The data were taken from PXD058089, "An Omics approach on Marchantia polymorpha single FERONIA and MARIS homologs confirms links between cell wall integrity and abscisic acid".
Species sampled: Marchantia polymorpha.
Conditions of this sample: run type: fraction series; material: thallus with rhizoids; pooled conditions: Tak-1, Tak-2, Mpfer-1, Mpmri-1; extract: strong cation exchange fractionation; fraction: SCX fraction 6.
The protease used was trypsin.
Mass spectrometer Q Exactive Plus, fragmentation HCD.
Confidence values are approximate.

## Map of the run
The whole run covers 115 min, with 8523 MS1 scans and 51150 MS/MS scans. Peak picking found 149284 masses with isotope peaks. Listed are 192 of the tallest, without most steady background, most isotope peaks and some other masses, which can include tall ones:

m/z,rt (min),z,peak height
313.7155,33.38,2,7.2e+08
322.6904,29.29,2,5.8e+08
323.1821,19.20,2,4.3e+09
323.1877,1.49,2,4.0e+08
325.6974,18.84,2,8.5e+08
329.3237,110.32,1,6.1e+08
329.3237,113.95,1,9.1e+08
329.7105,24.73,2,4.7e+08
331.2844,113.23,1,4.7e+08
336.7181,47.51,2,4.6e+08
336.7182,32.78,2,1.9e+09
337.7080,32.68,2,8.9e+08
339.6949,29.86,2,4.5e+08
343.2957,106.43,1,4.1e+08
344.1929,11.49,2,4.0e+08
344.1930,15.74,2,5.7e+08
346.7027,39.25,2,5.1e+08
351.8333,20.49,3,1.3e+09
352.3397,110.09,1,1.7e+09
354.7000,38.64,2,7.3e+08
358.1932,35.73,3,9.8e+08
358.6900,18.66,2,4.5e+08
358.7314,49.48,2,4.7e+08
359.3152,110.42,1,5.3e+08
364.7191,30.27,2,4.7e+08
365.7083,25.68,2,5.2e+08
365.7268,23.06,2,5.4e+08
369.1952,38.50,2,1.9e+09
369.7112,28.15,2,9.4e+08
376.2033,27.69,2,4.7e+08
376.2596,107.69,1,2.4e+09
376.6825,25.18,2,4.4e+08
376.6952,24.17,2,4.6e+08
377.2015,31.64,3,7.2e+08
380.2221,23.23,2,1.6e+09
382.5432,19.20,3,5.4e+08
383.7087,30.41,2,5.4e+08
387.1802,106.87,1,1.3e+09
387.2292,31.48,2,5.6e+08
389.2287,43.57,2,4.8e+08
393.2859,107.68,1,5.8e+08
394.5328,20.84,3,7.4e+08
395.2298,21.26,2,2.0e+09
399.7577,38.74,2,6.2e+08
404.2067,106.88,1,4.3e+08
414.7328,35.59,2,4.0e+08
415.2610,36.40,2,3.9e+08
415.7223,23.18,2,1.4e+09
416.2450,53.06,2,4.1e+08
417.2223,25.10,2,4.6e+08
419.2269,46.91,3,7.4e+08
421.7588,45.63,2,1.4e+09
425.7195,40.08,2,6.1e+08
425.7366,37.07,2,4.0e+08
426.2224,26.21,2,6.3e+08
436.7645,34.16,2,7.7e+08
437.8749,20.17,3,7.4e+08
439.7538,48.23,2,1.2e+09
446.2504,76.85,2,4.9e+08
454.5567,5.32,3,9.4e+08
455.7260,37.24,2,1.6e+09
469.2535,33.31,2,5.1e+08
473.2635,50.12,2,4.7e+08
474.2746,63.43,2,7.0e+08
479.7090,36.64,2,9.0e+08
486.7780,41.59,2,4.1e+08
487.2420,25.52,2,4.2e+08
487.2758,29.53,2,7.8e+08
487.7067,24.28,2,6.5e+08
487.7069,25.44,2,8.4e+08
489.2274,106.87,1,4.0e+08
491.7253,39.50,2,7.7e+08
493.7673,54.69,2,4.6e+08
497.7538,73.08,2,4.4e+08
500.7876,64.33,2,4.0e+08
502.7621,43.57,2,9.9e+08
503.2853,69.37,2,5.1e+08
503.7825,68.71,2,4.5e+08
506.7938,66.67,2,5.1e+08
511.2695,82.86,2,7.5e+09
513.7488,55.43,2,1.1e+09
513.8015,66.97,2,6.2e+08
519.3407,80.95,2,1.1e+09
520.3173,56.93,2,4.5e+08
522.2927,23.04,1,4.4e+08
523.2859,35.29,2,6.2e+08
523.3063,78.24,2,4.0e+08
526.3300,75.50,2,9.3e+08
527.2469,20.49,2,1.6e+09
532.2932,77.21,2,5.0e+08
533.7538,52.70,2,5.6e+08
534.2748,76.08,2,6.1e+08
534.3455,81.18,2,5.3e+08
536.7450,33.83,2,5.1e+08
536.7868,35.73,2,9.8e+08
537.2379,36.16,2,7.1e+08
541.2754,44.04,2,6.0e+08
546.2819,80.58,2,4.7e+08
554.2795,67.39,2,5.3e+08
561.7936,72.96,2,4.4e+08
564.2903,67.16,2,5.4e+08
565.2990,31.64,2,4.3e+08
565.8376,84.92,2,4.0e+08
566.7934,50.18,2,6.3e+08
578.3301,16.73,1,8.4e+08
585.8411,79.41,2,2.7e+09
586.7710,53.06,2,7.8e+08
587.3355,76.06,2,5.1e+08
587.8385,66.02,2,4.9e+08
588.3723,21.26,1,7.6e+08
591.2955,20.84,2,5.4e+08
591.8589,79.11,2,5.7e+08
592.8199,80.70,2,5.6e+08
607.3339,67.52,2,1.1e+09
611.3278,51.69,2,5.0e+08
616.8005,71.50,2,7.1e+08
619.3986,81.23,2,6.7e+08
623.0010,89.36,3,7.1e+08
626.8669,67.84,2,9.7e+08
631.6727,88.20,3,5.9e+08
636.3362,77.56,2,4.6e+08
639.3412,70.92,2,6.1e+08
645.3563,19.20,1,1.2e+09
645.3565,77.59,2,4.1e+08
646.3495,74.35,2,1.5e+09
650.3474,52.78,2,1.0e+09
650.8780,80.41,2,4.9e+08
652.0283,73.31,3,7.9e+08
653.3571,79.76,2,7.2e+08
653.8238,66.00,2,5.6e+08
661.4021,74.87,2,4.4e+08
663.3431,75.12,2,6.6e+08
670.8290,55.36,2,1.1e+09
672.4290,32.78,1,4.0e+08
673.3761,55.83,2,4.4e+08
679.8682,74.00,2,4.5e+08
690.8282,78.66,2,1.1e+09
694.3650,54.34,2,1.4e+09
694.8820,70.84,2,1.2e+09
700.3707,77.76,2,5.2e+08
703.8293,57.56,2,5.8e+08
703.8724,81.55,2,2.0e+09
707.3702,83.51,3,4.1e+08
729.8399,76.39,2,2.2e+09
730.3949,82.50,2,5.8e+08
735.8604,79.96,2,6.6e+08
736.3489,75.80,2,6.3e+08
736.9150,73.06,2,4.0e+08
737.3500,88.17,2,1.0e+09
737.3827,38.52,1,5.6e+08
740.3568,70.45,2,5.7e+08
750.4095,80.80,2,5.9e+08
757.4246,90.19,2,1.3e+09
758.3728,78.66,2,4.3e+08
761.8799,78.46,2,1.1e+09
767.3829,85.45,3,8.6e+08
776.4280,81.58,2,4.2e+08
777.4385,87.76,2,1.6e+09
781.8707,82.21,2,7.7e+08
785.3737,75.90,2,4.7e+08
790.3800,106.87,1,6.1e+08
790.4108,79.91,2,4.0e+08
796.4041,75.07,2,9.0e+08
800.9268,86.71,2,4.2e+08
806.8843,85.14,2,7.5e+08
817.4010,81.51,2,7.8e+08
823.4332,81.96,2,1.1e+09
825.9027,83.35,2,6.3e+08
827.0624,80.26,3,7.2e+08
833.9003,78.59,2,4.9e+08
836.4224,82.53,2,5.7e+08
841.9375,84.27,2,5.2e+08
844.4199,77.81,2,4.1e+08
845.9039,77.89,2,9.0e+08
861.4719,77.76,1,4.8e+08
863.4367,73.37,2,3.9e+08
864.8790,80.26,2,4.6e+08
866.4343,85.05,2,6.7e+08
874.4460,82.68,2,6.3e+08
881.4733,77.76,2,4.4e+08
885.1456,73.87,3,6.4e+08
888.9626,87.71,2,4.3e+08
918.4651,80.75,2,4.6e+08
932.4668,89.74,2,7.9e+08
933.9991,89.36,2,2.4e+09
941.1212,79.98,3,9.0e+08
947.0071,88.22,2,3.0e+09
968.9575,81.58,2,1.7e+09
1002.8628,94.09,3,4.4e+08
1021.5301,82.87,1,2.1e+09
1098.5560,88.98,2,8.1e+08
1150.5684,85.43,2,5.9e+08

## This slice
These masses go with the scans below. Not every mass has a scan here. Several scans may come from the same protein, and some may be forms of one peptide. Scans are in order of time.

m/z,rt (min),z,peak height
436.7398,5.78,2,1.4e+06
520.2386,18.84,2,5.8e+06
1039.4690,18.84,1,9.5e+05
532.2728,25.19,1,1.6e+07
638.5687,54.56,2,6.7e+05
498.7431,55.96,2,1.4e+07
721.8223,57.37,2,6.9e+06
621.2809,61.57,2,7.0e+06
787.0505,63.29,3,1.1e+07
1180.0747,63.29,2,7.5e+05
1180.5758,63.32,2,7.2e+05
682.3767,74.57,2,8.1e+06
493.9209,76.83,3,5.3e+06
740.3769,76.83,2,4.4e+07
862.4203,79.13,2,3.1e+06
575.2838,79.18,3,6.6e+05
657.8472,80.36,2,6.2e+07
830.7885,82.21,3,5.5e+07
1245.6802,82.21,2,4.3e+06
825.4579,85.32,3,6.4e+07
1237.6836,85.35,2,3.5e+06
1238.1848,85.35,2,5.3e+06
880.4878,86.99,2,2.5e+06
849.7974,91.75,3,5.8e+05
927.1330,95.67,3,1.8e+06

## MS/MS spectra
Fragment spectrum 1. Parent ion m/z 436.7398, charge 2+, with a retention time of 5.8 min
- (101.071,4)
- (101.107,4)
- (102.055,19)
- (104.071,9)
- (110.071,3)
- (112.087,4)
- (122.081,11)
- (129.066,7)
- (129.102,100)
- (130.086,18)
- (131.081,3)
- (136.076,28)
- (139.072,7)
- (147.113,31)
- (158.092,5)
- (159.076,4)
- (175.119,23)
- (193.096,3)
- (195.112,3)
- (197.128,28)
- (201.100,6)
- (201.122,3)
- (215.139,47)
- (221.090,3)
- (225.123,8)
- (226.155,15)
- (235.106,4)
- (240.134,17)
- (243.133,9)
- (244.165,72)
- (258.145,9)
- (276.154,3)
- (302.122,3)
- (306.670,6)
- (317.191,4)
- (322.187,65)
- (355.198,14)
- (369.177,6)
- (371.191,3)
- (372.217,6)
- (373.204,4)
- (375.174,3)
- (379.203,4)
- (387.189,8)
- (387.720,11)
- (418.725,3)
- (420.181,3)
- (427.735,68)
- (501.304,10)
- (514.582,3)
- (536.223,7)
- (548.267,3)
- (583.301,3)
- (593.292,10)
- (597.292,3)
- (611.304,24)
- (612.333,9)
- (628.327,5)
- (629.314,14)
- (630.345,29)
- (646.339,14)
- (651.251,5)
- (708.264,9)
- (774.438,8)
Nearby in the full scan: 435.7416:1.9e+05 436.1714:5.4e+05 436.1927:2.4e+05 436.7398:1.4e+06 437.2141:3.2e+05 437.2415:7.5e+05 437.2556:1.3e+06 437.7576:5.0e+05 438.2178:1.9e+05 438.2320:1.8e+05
What each peak is: 129.102 is y1-H2O | 244.165 is y2 | 427.735 is prec-H2O++ | 215.139 is a2 | 147.113 is y1 | 630.345 is y5 | 611.304 is b5-H2O | 102.055 is a1 | 130.086 is y1-NH3 | 240.134 is EK-H2O internal | 226.155 is y2-H2O | 629.314 is b5 | 355.198 is y3-H2O | 501.304 is y4 | 243.133 is b2 | 612.333 is y5-H2O | 258.145 is EK internal | 387.189 is EKE internal | 225.123 is b2-H2O | 372.217 is y6++ | 369.177 is EKE-H2O internal | 306.670 is y5-H2O++ | 373.204 is y3 | 101.107 is K immonium
Interpretation: EIEKEPK
Confidence in the match: 0.50
Lower-ranked matches: ELEKEPK, probability 0.50
These differ only by I and L, which have the same mass.
From: isoleucine--tRNA ligase (AXG93_4689s1280, A0A176WLX9)

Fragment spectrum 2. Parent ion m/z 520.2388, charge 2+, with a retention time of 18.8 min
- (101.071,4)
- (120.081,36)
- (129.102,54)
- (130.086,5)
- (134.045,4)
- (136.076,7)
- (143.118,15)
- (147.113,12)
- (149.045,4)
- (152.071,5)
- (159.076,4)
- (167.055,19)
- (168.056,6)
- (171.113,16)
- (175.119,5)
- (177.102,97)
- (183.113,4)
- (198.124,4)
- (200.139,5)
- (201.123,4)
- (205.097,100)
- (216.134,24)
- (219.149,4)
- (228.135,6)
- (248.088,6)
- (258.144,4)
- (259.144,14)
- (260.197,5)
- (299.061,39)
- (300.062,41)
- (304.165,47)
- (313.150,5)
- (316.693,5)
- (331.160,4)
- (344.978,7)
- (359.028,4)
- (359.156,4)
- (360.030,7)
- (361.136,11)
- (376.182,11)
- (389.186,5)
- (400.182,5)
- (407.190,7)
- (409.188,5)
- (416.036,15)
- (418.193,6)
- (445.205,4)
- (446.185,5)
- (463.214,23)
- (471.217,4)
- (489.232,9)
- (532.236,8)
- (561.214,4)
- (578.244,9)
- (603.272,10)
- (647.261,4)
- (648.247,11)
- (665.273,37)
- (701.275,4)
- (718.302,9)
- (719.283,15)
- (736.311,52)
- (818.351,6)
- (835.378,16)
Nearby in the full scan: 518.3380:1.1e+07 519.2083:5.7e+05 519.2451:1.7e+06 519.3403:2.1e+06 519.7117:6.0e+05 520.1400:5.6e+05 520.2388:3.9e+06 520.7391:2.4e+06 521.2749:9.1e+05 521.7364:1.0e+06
What each peak is: 205.097 is b2 | 177.102 is a2 | 736.311 is y7 | 304.165 is b3 | 665.273 is y6 | 120.081 is F immonium | 216.134 is SK internal | 463.214 is y4 | 835.378 is y8 | 171.113 is VA internal | 143.118 is VA-CO internal | 719.283 is y7-NH3 | 648.247 is y6-NH3 | 376.182 is y3 | 361.136 is ASDS internal | 578.244 is y5 | 718.302 is y7-H2O | 248.088 is y2 | 418.193 is y8++ | 818.351 is y8-NH3 | 446.185 is y4-NH3 | 409.188 is y8-H2O++ | 313.150 is DSK-H2O internal | 198.124 is SK-H2O internal | 561.214 is y5-NH3 | 331.160 is DSK internal | 359.156 is y3-NH3 | 258.144 is VAS internal | 159.076 is AS internal | 647.261 is y6-H2O | 445.205 is y4-H2O | 134.045 is y1
Interpretation: GFVASDSKND
Confidence in the match: 0.99
Lower-ranked matches: none
From: isoleucine--tRNA ligase (AXG93_4689s1280, A0A176WLX9)

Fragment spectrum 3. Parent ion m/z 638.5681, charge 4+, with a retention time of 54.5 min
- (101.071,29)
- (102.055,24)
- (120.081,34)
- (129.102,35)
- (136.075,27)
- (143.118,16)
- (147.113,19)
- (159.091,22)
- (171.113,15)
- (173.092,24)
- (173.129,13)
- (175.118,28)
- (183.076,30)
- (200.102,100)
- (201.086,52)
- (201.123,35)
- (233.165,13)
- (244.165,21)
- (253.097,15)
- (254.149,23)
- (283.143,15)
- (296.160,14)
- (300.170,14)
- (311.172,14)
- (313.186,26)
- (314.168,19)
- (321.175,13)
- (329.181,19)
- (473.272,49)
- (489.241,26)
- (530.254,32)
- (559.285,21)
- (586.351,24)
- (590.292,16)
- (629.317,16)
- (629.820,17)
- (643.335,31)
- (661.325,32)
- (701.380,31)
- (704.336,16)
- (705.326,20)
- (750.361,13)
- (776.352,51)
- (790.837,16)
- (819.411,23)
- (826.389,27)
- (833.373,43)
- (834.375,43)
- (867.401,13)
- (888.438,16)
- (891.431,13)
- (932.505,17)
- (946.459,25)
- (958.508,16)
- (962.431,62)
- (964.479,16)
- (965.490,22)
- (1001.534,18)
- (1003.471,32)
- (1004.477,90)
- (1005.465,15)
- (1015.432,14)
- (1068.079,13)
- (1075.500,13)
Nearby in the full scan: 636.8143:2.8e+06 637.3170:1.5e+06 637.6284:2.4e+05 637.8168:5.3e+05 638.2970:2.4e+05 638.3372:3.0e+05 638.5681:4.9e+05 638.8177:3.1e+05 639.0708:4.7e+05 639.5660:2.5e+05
What each peak is: 473.272 is y4 | 129.102 is y1-H2O | 530.254 is b6 | 643.335 is b7 | 701.380 is y6 | 101.071 is Q immonium | 136.075 is Y immonium | 946.459 is y16-NH3++ | 586.351 is y5 | 102.055 is E immonium | 147.113 is y1 | 867.401 is b16-H2O++
Interpretation: KSAEGGLQEDSQYKETVDLPQTK
Confidence in the match: 0.90
Lower-ranked matches: none
From: isoleucine--tRNA ligase (AXG93_4689s1280, A0A176WLX9)

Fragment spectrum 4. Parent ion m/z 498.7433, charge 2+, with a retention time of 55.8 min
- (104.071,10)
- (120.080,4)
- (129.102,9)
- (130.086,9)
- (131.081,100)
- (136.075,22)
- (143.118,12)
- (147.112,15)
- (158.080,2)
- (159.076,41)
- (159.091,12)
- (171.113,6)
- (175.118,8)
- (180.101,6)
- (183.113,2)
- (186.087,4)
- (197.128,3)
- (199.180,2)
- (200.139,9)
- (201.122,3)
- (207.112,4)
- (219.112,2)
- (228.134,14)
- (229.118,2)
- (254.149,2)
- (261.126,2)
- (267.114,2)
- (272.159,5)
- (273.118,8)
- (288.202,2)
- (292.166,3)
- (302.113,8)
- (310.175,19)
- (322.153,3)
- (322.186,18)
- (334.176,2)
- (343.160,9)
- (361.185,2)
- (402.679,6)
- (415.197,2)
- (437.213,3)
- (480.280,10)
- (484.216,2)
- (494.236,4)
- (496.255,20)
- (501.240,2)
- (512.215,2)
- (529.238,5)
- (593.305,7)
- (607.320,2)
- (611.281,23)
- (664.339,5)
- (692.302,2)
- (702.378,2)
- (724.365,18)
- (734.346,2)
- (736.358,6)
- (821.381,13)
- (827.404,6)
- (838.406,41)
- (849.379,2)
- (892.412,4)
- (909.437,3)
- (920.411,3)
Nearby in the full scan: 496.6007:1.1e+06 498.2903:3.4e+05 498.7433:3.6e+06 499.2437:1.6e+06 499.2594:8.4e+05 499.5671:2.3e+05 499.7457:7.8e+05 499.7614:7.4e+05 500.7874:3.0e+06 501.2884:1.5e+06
What each peak is: 131.081 is a2 | 159.076 is b2 | 838.406 is y6 | 611.281 is y4 | 136.075 is Y immonium | 496.255 is y3 | 310.175 is y2 | 724.365 is y5 | 147.112 is y1 | 228.134 is NL internal | 821.381 is y6-NH3 | 159.091 is W immonium | 200.139 is NL-CO internal | 129.102 is y1-H2O | 343.160 is NLD internal | 130.086 is y1-NH3 | 273.118 is b3 | 302.113 is DW internal | 529.238 is NLDW internal | 186.087 is AN internal | 892.412 is y7-NH3 | 909.437 is y7 | 201.122 is LD-CO internal | 292.166 is y2-H2O | 415.197 is LDW internal | 229.118 is LD internal
Interpretation: SANLDWYK
Confidence in the match: 0.99
Lower-ranked matches: none
From: isoleucine--tRNA ligase (AXG93_4689s1280, A0A176WLX9)

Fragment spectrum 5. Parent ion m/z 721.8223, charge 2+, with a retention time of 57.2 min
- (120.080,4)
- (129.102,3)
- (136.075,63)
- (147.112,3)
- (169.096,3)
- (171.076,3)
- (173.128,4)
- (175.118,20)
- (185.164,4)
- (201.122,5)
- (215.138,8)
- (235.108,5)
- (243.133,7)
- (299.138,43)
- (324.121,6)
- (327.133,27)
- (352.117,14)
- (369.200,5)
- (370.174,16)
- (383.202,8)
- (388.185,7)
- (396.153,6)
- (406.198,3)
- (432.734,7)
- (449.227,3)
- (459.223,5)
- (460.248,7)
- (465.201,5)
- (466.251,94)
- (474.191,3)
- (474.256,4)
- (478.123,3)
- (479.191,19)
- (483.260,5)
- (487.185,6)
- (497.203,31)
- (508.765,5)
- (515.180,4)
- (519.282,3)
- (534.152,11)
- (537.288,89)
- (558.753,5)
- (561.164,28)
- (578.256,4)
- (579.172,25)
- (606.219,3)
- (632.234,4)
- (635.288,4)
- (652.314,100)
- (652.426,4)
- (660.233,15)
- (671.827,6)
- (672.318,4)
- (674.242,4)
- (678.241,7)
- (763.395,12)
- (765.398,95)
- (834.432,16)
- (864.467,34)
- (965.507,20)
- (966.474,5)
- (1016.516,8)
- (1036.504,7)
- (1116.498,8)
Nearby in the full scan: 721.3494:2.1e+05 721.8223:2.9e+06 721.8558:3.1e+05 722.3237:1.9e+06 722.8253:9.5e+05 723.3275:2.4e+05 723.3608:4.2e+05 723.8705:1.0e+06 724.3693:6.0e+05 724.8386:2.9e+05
What each peak is: 652.314 is y6 | 765.398 is y7 | 466.251 is y4 | 537.288 is y5 | 136.075 is Y immonium | 299.138 is a2 | 864.467 is y8 | 561.164 is b4-H2O | 327.133 is b2 | 579.172 is b4 | 175.118 is y1 | 965.507 is y9 | 660.233 is b5-H2O | 352.117 is C[+47.9847]TV internal | 383.202 is y7++ | 1116.498 is y10 | 678.241 is b5 | 432.734 is y8++ | 558.753 is y10++ | 483.260 is y9++ | 201.122 is TV internal | 369.200 is y3 | 465.201 is C[+47.9847]TVI internal | 515.180 is YC[+47.9847]TV internal | 474.256 is y9-H2O++ | 635.288 is y6-NH3 | 173.128 is TV-CO internal | 449.227 is y4-NH3 | 478.123 is b3 | 169.096 is AP internal
Interpretation: YYC[+47.9847]TVIDAPGHR
Confidence in the match: 0.90
Lower-ranked matches: none
From: isoleucine--tRNA ligase (AXG93_4689s1280, A0A176WLX9)

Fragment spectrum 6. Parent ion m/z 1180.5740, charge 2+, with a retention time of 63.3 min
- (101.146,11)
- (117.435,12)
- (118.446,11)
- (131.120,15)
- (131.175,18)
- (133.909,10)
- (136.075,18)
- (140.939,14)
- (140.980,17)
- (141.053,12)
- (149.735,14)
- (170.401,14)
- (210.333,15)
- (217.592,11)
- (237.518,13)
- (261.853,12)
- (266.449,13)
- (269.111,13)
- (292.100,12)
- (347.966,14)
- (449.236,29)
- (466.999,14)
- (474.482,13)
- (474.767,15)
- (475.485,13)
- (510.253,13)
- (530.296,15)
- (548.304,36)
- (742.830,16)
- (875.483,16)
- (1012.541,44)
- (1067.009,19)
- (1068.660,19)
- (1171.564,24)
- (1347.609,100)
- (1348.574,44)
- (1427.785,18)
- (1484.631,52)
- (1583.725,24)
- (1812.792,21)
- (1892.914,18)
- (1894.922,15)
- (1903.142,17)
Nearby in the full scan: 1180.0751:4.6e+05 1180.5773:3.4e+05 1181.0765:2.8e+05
What each peak is: 1012.541 is b9 | 548.304 is b5 | 449.236 is b4 | 1583.725 is y16 | 1171.564 is prec-NH3++ | 136.075 is Y immonium | 875.483 is b8 | 742.830 is y15++ | 530.296 is b5-H2O
Interpretation: LTYAVVEVHPNAATGDEASESAK via the M+1 peak
Confidence in the match: 0.60
Lower-ranked matches: none of these, probability 0.40
From: isoleucine--tRNA ligase (AXG93_4689s1280, A0A176WLX9), if the peptide is right

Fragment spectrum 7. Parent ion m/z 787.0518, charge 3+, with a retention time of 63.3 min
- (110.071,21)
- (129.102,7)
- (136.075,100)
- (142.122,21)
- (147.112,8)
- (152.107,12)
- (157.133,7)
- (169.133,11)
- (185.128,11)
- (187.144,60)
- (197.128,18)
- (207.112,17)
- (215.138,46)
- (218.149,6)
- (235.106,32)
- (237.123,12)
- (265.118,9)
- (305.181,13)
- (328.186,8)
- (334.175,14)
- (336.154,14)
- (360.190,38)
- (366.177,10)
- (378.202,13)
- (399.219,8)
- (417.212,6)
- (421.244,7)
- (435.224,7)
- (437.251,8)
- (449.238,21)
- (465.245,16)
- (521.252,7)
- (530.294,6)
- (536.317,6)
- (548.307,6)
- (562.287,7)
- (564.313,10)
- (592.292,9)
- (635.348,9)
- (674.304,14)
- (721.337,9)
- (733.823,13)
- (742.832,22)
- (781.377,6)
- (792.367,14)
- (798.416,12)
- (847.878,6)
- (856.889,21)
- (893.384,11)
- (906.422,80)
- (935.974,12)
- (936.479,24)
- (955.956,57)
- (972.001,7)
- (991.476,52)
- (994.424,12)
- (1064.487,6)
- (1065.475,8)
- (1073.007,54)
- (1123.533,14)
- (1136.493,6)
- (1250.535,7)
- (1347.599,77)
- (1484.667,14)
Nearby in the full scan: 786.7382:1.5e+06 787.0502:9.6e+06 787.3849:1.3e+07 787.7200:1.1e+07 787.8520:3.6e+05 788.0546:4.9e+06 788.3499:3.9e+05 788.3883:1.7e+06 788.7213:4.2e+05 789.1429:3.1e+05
What each peak is: 136.075 is Y immonium | 906.422 is y18++ | 1347.599 is y14 | 187.144 is a2 | 955.956 is y19++ | 1073.007 is y21++ | 991.476 is y20++ | 215.138 is b2 | 360.190 is b3-H2O | 235.106 is YA internal | 742.832 is y15++ | 856.889 is y17++ | 110.071 is H immonium | 449.238 is b4 | 197.128 is b2-H2O | 207.112 is YA-CO internal | 465.245 is VEVH internal | 792.367 is y16++ | 336.154 is TYA internal | 1484.667 is y15 | 674.304 is y14++ | 334.175 is YAV internal | 1123.533 is y22++ | 733.823 is y15-H2O++ | 305.181 is y3 | 378.202 is b3 | 994.424 is y10 | 237.123 is TY-CO internal | 893.384 is y9 | 366.177 is EVH internal | 265.118 is TY internal | 721.337 is y7 | 592.292 is y6 | 1065.475 is y11 | 328.186 is VVE internal | 147.112 is y1 | 521.252 is y5 | 435.224 is TYAV internal | 129.102 is y1-H2O | 421.244 is a4 | 1250.535 is y13 | 1136.493 is y12 | 218.149 is y2 | 548.307 is b5 | 847.878 is y17-H2O++ | 781.377 is prec-NH3+++ | 530.294 is b5-H2O | 1064.487 is y21-NH3++
Interpretation: LTYAVVEVHPNAATGDEASESAK
Confidence in the match: 0.99
Lower-ranked matches: none
From: isoleucine--tRNA ligase (AXG93_4689s1280, A0A176WLX9)

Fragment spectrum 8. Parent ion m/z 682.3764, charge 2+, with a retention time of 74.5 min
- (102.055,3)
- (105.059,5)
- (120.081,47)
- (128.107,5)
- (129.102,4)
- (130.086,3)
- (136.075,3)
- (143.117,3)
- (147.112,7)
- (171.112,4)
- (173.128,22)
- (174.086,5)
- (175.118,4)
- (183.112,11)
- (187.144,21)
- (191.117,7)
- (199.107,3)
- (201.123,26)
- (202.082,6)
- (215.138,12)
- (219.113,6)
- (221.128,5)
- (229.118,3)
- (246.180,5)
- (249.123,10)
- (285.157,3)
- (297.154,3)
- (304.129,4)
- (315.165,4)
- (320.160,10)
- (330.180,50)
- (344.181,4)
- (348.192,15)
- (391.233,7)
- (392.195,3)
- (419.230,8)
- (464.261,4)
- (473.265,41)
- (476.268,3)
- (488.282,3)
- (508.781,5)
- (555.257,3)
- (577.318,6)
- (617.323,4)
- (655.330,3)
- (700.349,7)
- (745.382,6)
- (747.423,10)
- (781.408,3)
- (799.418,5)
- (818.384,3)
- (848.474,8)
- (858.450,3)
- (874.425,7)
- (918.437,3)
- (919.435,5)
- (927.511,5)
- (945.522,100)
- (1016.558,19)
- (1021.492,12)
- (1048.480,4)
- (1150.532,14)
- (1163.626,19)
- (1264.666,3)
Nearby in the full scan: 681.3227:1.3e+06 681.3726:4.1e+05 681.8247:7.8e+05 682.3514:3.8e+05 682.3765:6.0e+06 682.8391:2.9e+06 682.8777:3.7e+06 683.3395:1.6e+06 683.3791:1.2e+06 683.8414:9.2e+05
What each peak is: 945.522 is y9 | 330.180 is b3-H2O | 120.081 is F immonium | 473.265 is y9++ | 201.123 is b2 | 173.128 is a2 | 187.144 is LT-CO internal | 1016.558 is y10 | 1163.626 is y11 | 348.192 is b3 | 215.138 is LT internal | 183.112 is b2-H2O | 747.423 is y7 | 320.160 is TFA internal | 249.123 is TF internal | 419.230 is b4 | 848.474 is y8 | 191.117 is FA-CO internal | 147.112 is y1 | 391.233 is a4 | 219.113 is FA internal | 577.318 is y5 | 221.128 is TF-CO internal | 246.180 is y2 | 927.511 is y9-H2O | 508.781 is y10++ | 464.261 is y9-H2O++ | 129.102 is y1-H2O | 617.323 is b6 | 171.112 is GL internal | 199.107 is PT internal | 130.086 is y1-NH3 | 229.118 is EV internal | 476.268 is y4 | 143.117 is GL-CO internal | 102.055 is E immonium | 1264.666 is y12
Interpretation: VTFAPTGLTTEVK
Confidence in the match: 0.99
Lower-ranked matches: none
From: isoleucine--tRNA ligase (AXG93_4689s1280, A0A176WLX9)

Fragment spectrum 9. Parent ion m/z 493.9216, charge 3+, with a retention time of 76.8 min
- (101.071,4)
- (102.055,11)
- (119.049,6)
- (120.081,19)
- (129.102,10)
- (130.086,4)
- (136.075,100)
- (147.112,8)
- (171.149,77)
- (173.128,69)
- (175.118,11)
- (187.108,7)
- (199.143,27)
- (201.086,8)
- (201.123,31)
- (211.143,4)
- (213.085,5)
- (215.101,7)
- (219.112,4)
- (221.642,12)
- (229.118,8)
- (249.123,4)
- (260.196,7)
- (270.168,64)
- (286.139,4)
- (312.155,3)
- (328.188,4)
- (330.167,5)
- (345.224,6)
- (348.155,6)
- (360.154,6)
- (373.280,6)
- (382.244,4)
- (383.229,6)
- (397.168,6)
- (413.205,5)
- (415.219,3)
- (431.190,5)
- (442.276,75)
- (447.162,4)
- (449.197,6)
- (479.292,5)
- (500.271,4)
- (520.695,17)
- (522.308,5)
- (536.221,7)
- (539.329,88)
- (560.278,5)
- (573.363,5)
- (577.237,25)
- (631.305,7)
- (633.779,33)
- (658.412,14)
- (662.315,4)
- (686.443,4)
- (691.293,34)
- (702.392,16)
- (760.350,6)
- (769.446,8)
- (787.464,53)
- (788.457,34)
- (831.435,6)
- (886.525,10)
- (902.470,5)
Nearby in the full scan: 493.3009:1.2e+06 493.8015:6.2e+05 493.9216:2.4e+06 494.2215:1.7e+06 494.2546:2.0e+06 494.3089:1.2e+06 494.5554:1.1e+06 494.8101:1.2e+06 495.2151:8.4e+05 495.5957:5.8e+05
What each peak is: 136.075 is Y immonium | 539.329 is y5 | 442.276 is y4 | 173.128 is a2 | 270.168 is y5++ | 201.123 is b2 | 120.081 is F immonium | 702.392 is y6 | 221.642 is y4++ | 175.118 is y1 | 102.055 is E immonium | 201.086 is AE internal | 229.118 is VE internal | 631.305 is b6-H2O | 760.350 is b7-H2O | 348.155 is FAE internal | 345.224 is y3 | 831.435 is y7 | 330.167 is b3 | 902.470 is y8 | 413.205 is b4-H2O | 219.112 is FA internal | 249.123 is TF internal | 211.143 is PL internal | 312.155 is b3-H2O
Interpretation: TVETFAEYPPLGR
Confidence in the match: 0.99
Lower-ranked matches: none
From: isoleucine--tRNA ligase (AXG93_4689s1280, A0A176WLX9)

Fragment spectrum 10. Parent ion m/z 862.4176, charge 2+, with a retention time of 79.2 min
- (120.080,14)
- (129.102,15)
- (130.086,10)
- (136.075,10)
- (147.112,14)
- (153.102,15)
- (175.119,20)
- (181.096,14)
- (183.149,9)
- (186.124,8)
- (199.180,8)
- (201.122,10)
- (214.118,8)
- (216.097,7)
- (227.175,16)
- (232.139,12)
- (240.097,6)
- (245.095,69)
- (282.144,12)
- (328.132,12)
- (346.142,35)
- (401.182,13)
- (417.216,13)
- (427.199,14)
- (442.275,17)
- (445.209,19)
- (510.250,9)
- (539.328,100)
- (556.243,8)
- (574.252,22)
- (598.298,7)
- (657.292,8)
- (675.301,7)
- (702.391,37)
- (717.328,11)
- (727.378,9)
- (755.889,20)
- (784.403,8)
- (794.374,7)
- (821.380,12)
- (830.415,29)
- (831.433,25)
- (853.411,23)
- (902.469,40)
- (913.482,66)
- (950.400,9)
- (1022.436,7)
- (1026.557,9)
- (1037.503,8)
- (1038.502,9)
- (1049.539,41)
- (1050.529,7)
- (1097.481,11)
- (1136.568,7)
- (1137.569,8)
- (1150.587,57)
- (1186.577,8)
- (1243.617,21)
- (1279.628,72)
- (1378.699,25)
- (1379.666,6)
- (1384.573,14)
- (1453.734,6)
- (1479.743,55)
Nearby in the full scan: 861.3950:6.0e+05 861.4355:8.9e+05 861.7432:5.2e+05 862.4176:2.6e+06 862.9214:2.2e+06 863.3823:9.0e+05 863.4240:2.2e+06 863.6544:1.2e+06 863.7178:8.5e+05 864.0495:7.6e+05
Against scan 9, the neutral mass is about 244.08 Da heavier. The peaks in common include that scan's y1, y4, y5, y6, y7 and y8. Moved by the same mass: scan 9's b2 to 445.209 (b4 here), b3 to 574.252 (b5 here).
What each peak is: 539.328 is y5 | 1279.628 is y11 | 245.095 is b2 | 1150.587 is y10 | 1479.743 is y13 | 1049.539 is y9 | 902.469 is y8 | 702.391 is y6 | 346.142 is b3 | 830.415 is prec-CH4SO++ | 831.433 is y7 | 1378.699 is y12 | 853.411 is prec-H2O++ | 574.252 is b5 | 175.119 is y1 | 445.209 is b4 | 442.275 is y4 | 181.096 is b2-CH4SO | 120.080 is F immonium | 427.199 is b4-H2O | 417.216 is a4 | 328.132 is b3-H2O | 232.139 is y2 | 282.144 is b3-CH4SO | 201.122 is TV internal | 136.075 is Y immonium | 556.243 is b5-H2O | 657.292 is b6-H2O | 675.301 is b6
Interpretation: PM[+15.9949]TVETFAEYPPLGR
Confidence in the match: 0.95
Lower-ranked matches: none
From: isoleucine--tRNA ligase (AXG93_4689s1280, A0A176WLX9)

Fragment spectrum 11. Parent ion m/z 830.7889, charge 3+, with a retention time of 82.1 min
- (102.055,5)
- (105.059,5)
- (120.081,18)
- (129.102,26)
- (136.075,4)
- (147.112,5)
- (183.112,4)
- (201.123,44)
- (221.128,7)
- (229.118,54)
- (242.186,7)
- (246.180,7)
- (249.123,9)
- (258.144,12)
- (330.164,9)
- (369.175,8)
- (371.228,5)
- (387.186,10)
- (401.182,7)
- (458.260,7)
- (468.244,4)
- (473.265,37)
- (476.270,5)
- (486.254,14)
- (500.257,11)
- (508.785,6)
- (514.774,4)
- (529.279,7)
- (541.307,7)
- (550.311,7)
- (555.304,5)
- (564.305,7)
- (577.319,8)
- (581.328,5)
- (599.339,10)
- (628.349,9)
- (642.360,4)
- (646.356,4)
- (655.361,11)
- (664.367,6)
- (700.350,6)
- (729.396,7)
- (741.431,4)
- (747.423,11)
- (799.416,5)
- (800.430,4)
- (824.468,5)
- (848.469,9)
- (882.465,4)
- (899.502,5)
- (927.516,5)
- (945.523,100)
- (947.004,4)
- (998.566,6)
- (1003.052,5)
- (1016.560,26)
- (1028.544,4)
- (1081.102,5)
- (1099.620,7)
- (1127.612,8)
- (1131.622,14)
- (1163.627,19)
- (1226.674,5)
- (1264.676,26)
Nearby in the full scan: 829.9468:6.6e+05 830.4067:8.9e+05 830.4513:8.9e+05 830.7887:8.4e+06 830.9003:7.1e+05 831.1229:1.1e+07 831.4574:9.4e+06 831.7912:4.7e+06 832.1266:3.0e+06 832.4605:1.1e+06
Against scan 8, this peptide measures about 1126.61 Da heavier. The peaks in common include that scan's y7, y8, y9, y9++, y10, y10++, y11 and y12.
What each peak is: 945.523 is y9 | 229.118 is b2 | 201.123 is a2 | 473.265 is y9++ | 1264.676 is y12 | 1016.560 is y10 | 129.102 is y1-H2O | 1163.627 is y11 | 120.081 is F immonium | 1131.622 is y22++ | 486.254 is b5 | 258.144 is TGV internal | 655.361 is b13-H2O++ | 747.423 is y7 | 599.339 is b6 | 387.186 is b4 | 330.164 is b3 | 249.123 is TF internal | 848.469 is y8 | 577.319 is y5 | 1127.612 is b11 | 369.175 is b4-H2O | 242.186 is IK internal | 221.128 is TF-CO internal | 246.180 is y2 | 564.305 is b11++ | 401.182 is PGM[+15.9949]V internal | 458.260 is y4-H2O | 1099.620 is a11 | 664.367 is b13++ | 508.785 is y10++ | 371.228 is TGVI internal | 1081.102 is y21++ | 927.516 is y9-H2O | 147.112 is y1 | 1003.052 is y19++ | 1226.674 is b12 | 555.304 is b11-H2O++ | 476.270 is y4 | 581.328 is b6-H2O | 102.055 is E immonium | 1028.544 is b10 | 514.774 is b10++ | 882.465 is y17++ | 468.244 is b5-H2O
Interpretation: VETGVIKPGM[+15.9949]VVTFAPTGLTTEVK
Confidence in the match: 0.99
Lower-ranked matches: none
From: isoleucine--tRNA ligase (AXG93_4689s1280, A0A176WLX9)

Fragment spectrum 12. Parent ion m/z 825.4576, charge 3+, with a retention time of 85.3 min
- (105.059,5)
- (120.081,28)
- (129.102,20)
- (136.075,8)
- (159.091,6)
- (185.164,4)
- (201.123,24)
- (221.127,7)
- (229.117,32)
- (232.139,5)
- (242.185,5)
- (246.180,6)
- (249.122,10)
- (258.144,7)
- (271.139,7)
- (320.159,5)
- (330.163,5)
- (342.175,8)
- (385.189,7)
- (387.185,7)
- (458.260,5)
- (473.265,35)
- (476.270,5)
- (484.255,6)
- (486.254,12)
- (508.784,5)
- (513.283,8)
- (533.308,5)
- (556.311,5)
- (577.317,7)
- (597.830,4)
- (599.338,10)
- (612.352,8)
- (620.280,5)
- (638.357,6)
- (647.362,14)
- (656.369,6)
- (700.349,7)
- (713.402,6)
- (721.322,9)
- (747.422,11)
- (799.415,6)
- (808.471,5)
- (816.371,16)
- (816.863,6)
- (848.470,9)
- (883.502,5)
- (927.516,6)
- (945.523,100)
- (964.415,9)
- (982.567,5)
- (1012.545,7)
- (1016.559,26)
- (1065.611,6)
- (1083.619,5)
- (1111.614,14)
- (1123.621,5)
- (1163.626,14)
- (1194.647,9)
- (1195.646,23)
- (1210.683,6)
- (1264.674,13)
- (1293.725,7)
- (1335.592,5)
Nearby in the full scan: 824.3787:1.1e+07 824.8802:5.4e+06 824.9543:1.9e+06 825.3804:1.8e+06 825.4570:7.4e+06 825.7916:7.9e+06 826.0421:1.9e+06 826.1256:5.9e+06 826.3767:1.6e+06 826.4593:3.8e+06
Against scan 11, this peptide measures about 15.99 Da lighter. The peaks in common include that scan's y7, y8, y9, y9++, y10, y10++, y11 and y12. Moved by the same mass, divided by the ion's charge: scan 11's b10 to 1012.545, b11 to 1111.614, b11++ to 556.311, b12 to 1210.683, b13++ to 656.369.
What each peak is: 945.523 is y9 | 473.265 is y9++ | 229.117 is b2 | 120.081 is F immonium | 1016.559 is y10 | 201.123 is a2 | 129.102 is y1-H2O | 1111.614 is b11 | 647.362 is b13-H2O++ | 1163.626 is y11 | 1264.674 is y12 | 486.254 is b5 | 747.422 is y7 | 249.122 is TF internal | 599.338 is b6 | 848.470 is y8 | 387.185 is b4 | 258.144 is TGV internal | 385.189 is PGMV internal | 1012.545 is b10 | 1293.725 is b13-H2O | 577.317 is y5 | 221.127 is TF-CO internal | 927.516 is y9-H2O | 1210.683 is b12 | 656.369 is b13++ | 484.255 is PGMVV internal | 246.180 is y2 | 1123.621 is y22++ | 330.163 is b3 | 508.784 is y10++ | 458.260 is y4-H2O | 242.185 is IK internal | 320.159 is TFA internal | 556.311 is b11++ | 1083.619 is a11 | 476.270 is y4
Interpretation: VETGVIKPGMVVTFAPTGLTTEVK
Confidence in the match: 0.99
Lower-ranked matches: none
From: isoleucine--tRNA ligase (AXG93_4689s1280, A0A176WLX9)

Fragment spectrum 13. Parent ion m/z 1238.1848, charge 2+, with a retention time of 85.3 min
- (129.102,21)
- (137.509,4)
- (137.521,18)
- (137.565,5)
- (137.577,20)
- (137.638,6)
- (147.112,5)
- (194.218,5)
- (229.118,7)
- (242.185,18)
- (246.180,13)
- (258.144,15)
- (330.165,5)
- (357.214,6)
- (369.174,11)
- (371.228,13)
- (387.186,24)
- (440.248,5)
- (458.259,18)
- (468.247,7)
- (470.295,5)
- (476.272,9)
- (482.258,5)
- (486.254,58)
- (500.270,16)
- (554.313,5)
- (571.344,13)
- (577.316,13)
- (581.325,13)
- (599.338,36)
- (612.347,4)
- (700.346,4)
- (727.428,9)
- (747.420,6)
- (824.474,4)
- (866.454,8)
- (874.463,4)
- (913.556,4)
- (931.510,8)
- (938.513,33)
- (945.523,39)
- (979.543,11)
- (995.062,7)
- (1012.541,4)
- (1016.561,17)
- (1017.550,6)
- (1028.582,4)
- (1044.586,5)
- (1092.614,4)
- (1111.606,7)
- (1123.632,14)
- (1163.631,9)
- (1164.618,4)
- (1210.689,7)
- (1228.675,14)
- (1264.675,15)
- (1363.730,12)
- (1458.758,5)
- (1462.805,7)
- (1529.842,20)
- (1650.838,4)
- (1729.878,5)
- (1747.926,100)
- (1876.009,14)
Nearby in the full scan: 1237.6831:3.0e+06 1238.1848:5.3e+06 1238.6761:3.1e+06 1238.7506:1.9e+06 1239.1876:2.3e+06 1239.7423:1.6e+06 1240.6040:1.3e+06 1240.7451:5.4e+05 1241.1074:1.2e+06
What each peak is: 1747.926 is y17 | 486.254 is b5 | 945.523 is y9 | 599.338 is b6 | 938.513 is y18++ | 387.186 is b4 | 129.102 is y1-H2O | 1529.842 is b15 | 242.185 is IK internal | 458.259 is y4-H2O | 1016.561 is y10 | 258.144 is TGV internal | 1264.675 is y12 | 1123.632 is y22++ | 1228.675 is prec-H2O++ | 1876.009 is y18 | 371.228 is TGVI internal | 581.325 is b6-H2O | 246.180 is y2 | 577.316 is y5 | 571.344 is a6 | 1363.730 is y13 | 369.174 is b4-H2O | 727.428 is b7 | 1163.631 is y11 | 476.272 is y4 | 468.247 is b5-H2O | 1210.689 is b12 | 1462.805 is y14 | 995.062 is y19++ | 1111.606 is b11 | 229.118 is b2 | 357.214 is y3-H2O | 747.420 is y7 | 1044.586 is y20++ | 147.112 is y1 | 330.165 is b3 | 1012.541 is b10 | 874.463 is y17++ | 824.474 is b8 | 1164.618 is b23++
Interpretation: VETGVIKPGMVVTFAPTGLTTEVK via the M+1 peak
Confidence in the match: 0.99
Lower-ranked matches: none
From: isoleucine--tRNA ligase (AXG93_4689s1280, A0A176WLX9)

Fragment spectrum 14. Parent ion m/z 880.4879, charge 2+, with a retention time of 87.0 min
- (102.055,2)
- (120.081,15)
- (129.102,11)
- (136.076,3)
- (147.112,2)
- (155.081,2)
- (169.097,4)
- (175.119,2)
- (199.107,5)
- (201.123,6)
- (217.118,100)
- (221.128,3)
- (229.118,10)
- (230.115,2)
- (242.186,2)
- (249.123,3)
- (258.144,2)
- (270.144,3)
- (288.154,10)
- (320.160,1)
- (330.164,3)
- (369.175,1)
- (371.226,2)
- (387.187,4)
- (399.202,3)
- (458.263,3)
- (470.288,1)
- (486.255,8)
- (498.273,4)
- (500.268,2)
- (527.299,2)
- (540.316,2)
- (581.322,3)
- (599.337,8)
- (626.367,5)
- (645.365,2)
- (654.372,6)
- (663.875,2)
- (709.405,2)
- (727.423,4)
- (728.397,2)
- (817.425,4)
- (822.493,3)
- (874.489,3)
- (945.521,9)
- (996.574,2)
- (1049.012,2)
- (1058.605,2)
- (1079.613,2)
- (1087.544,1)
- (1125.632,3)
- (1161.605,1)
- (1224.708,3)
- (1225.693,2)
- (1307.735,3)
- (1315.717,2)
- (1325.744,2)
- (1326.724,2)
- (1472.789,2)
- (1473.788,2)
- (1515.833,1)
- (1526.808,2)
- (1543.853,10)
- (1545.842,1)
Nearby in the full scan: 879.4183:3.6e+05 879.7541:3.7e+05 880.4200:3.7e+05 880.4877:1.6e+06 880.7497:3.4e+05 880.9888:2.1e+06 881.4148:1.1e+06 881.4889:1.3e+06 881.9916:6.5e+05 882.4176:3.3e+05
What each peak is: 217.118 is y2 | 120.081 is F immonium | 1543.853 is b15 | 288.154 is y3 | 229.118 is b2 | 486.255 is b5 | 599.337 is b6 | 201.123 is a2 | 654.372 is b13-H2O++ | 199.107 is y2-H2O | 498.273 is PGMLV internal | 387.187 is b4 | 169.097 is AP internal | 1307.735 is b13-H2O | 249.123 is TF internal | 1125.632 is b11 | 1224.708 is b12 | 581.322 is y11++ | 458.263 is a5 | 270.144 is y3-H2O | 221.128 is TF-CO internal | 399.202 is PGML internal | 330.164 is b3 | 1325.744 is b13 | 728.397 is b14-NH3++ | 242.186 is IK internal | 258.144 is TGV internal | 102.055 is y1-H2O | 371.226 is TGVI internal | 155.081 is PG internal | 369.175 is b4-H2O | 320.160 is TFA internal
Interpretation: VETGVIKPGMLVTFAPT
Confidence in the match: 0.99
Lower-ranked matches: none
From: a variant or close relative of isoleucine--tRNA ligase (AXG93_4689s1280, A0A176WLX9)

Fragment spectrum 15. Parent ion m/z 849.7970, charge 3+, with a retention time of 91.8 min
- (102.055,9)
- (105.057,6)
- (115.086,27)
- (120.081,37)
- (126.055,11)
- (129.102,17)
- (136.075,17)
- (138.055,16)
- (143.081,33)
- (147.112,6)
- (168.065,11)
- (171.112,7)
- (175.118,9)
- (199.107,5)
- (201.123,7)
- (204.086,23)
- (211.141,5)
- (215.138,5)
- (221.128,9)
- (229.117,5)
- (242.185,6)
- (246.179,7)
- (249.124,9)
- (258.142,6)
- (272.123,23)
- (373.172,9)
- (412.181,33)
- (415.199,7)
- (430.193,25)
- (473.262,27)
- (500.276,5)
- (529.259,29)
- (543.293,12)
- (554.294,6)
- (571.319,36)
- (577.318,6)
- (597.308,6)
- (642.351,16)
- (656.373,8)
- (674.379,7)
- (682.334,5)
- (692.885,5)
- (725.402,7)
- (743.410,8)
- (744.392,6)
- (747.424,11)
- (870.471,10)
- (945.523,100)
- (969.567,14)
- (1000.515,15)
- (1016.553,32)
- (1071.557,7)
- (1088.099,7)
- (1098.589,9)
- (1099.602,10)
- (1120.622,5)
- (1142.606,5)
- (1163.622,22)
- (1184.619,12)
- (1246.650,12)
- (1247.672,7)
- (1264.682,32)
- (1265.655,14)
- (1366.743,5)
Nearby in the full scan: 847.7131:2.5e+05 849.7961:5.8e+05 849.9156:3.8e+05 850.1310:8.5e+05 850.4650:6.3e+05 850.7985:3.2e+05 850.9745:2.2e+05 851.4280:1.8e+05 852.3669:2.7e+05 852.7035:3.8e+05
Compared with scan 8, the neutral mass is about 1183.63 Da heavier. Recurring here: that scan's y2, y5, y7, y9, y9++, y10, y11 and y12.
What each peak is: 945.523 is y9 | 120.081 is F immonium | 143.081 is b1 | 412.181 is b4-H2O | 1264.682 is y12 | 1016.553 is y10 | 529.259 is b5 | 115.086 is a1 | 473.262 is y9++ | 430.193 is b4 | 272.123 is b2 | 1163.622 is y11 | 129.102 is y1-H2O | 642.351 is b6 | 1184.619 is b11 | 1246.650 is y12-H2O | 747.424 is y7 | 249.124 is TF internal | 102.055 is E immonium | 373.172 is b3 | 221.128 is TF-CO internal | 415.199 is PGM[+15.9949]L internal | 1071.557 is b10 | 246.179 is y2 | 201.123 is VT internal | 1088.099 is y21++ | 171.112 is GL internal | 1247.672 is y12-NH3 | 147.112 is y1 | 577.318 is y5 | 242.185 is IK internal | 258.142 is TGV internal | 1366.743 is b13-H2O | 199.107 is PT internal | 692.885 is b13++ | 1142.606 is b22-H2O++ | 229.117 is EV internal | 500.276 is y10-NH3++ | 215.138 is LT internal
Interpretation: [+43.0058]-VETGVIKPGM[+15.9949]LVTFAPTGLTTEVK
Confidence in the match: 0.65
Lower-ranked matches: [+43.0058]-VETGVIKP[+15.9949]GMLVTFAPTGLTTEVK, probability 0.20
Same sequence; the site is what is uncertain.
From: a variant or close relative of isoleucine--tRNA ligase (AXG93_4689s1280, A0A176WLX9)

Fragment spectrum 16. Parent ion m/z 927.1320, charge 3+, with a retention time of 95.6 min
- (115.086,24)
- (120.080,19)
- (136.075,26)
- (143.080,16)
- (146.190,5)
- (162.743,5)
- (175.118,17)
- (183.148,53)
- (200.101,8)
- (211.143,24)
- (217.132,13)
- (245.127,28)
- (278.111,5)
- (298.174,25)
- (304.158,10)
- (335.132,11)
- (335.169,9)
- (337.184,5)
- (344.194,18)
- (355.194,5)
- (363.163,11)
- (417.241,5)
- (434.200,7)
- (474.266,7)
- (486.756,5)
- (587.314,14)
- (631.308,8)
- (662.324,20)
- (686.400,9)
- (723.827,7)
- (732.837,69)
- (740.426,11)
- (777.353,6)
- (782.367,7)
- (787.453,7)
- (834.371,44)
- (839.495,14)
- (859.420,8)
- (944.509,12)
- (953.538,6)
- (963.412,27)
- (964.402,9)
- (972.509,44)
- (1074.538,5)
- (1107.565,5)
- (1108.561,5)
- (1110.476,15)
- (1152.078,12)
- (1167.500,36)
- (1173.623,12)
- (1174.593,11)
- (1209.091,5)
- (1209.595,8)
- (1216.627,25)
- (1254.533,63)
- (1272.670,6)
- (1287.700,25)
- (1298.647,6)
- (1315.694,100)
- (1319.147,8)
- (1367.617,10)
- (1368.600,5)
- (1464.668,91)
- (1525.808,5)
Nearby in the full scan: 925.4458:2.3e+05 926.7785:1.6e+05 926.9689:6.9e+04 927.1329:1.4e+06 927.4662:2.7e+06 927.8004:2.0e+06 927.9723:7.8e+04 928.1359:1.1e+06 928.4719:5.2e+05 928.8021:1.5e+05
What each peak is: nothing assigned
Interpretation: unidentified

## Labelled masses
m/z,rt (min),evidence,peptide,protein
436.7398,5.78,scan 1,EIEKEPK (I or L uncertain),isoleucine--tRNA ligase (A0A176WLX9)
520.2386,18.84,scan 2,GFVASDSKND,isoleucine--tRNA ligase (A0A176WLX9)
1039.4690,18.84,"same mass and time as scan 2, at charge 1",GFVASDSKND,isoleucine--tRNA ligase (A0A176WLX9)
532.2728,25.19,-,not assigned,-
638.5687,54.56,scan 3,KSAEGGLQEDSQYKETVDLPQTK,isoleucine--tRNA ligase (A0A176WLX9)
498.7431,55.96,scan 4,SANLDWYK,isoleucine--tRNA ligase (A0A176WLX9)
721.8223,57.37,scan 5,YYC[+47.9847]TVIDAPGHR,isoleucine--tRNA ligase (A0A176WLX9)
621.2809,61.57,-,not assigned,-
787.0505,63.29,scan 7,LTYAVVEVHPNAATGDEASESAK,isoleucine--tRNA ligase (A0A176WLX9)
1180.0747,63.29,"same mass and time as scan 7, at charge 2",LTYAVVEVHPNAATGDEASESAK,isoleucine--tRNA ligase (A0A176WLX9)
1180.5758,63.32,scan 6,LTYAVVEVHPNAATGDEASESAK via the M+1 peak (uncertain),"isoleucine--tRNA ligase (A0A176WLX9), if the peptide is right"
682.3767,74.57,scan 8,VTFAPTGLTTEVK,isoleucine--tRNA ligase (A0A176WLX9)
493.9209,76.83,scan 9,TVETFAEYPPLGR,isoleucine--tRNA ligase (A0A176WLX9)
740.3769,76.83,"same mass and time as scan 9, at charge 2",TVETFAEYPPLGR,isoleucine--tRNA ligase (A0A176WLX9)
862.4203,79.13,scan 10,PM[+15.9949]TVETFAEYPPLGR,isoleucine--tRNA ligase (A0A176WLX9)
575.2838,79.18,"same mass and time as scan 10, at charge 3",PM[+15.9949]TVETFAEYPPLGR,isoleucine--tRNA ligase (A0A176WLX9)
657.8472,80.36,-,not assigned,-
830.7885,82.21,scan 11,VETGVIKPGM[+15.9949]VVTFAPTGLTTEVK,isoleucine--tRNA ligase (A0A176WLX9)
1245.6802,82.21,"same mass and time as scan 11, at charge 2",VETGVIKPGM[+15.9949]VVTFAPTGLTTEVK,isoleucine--tRNA ligase (A0A176WLX9)
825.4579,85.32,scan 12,VETGVIKPGMVVTFAPTGLTTEVK,isoleucine--tRNA ligase (A0A176WLX9)
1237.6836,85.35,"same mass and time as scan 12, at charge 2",VETGVIKPGMVVTFAPTGLTTEVK,isoleucine--tRNA ligase (A0A176WLX9)
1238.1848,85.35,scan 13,VETGVIKPGMVVTFAPTGLTTEVK via the M+1 peak,isoleucine--tRNA ligase (A0A176WLX9)
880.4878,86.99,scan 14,VETGVIKPGMLVTFAPT,a variant or close relative of isoleucine--tRNA ligase (A0A176WLX9)
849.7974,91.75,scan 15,[+43.0058]-VETGVIKPGM[+15.9949]LVTFAPTGLTTEVK (site uncertain),a variant or close relative of isoleucine--tRNA ligase (A0A176WLX9)
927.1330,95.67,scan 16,not assigned,-

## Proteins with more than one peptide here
- Scans 1, 2, 3, 4, 5, 7, 8, 9, 10, 11, 12, 13, 14 and 15: 12 peptides of isoleucine--tRNA ligase (AXG93_4689s1280, A0A176WLX9) or of its close relatives. Scan 6 may belong here too.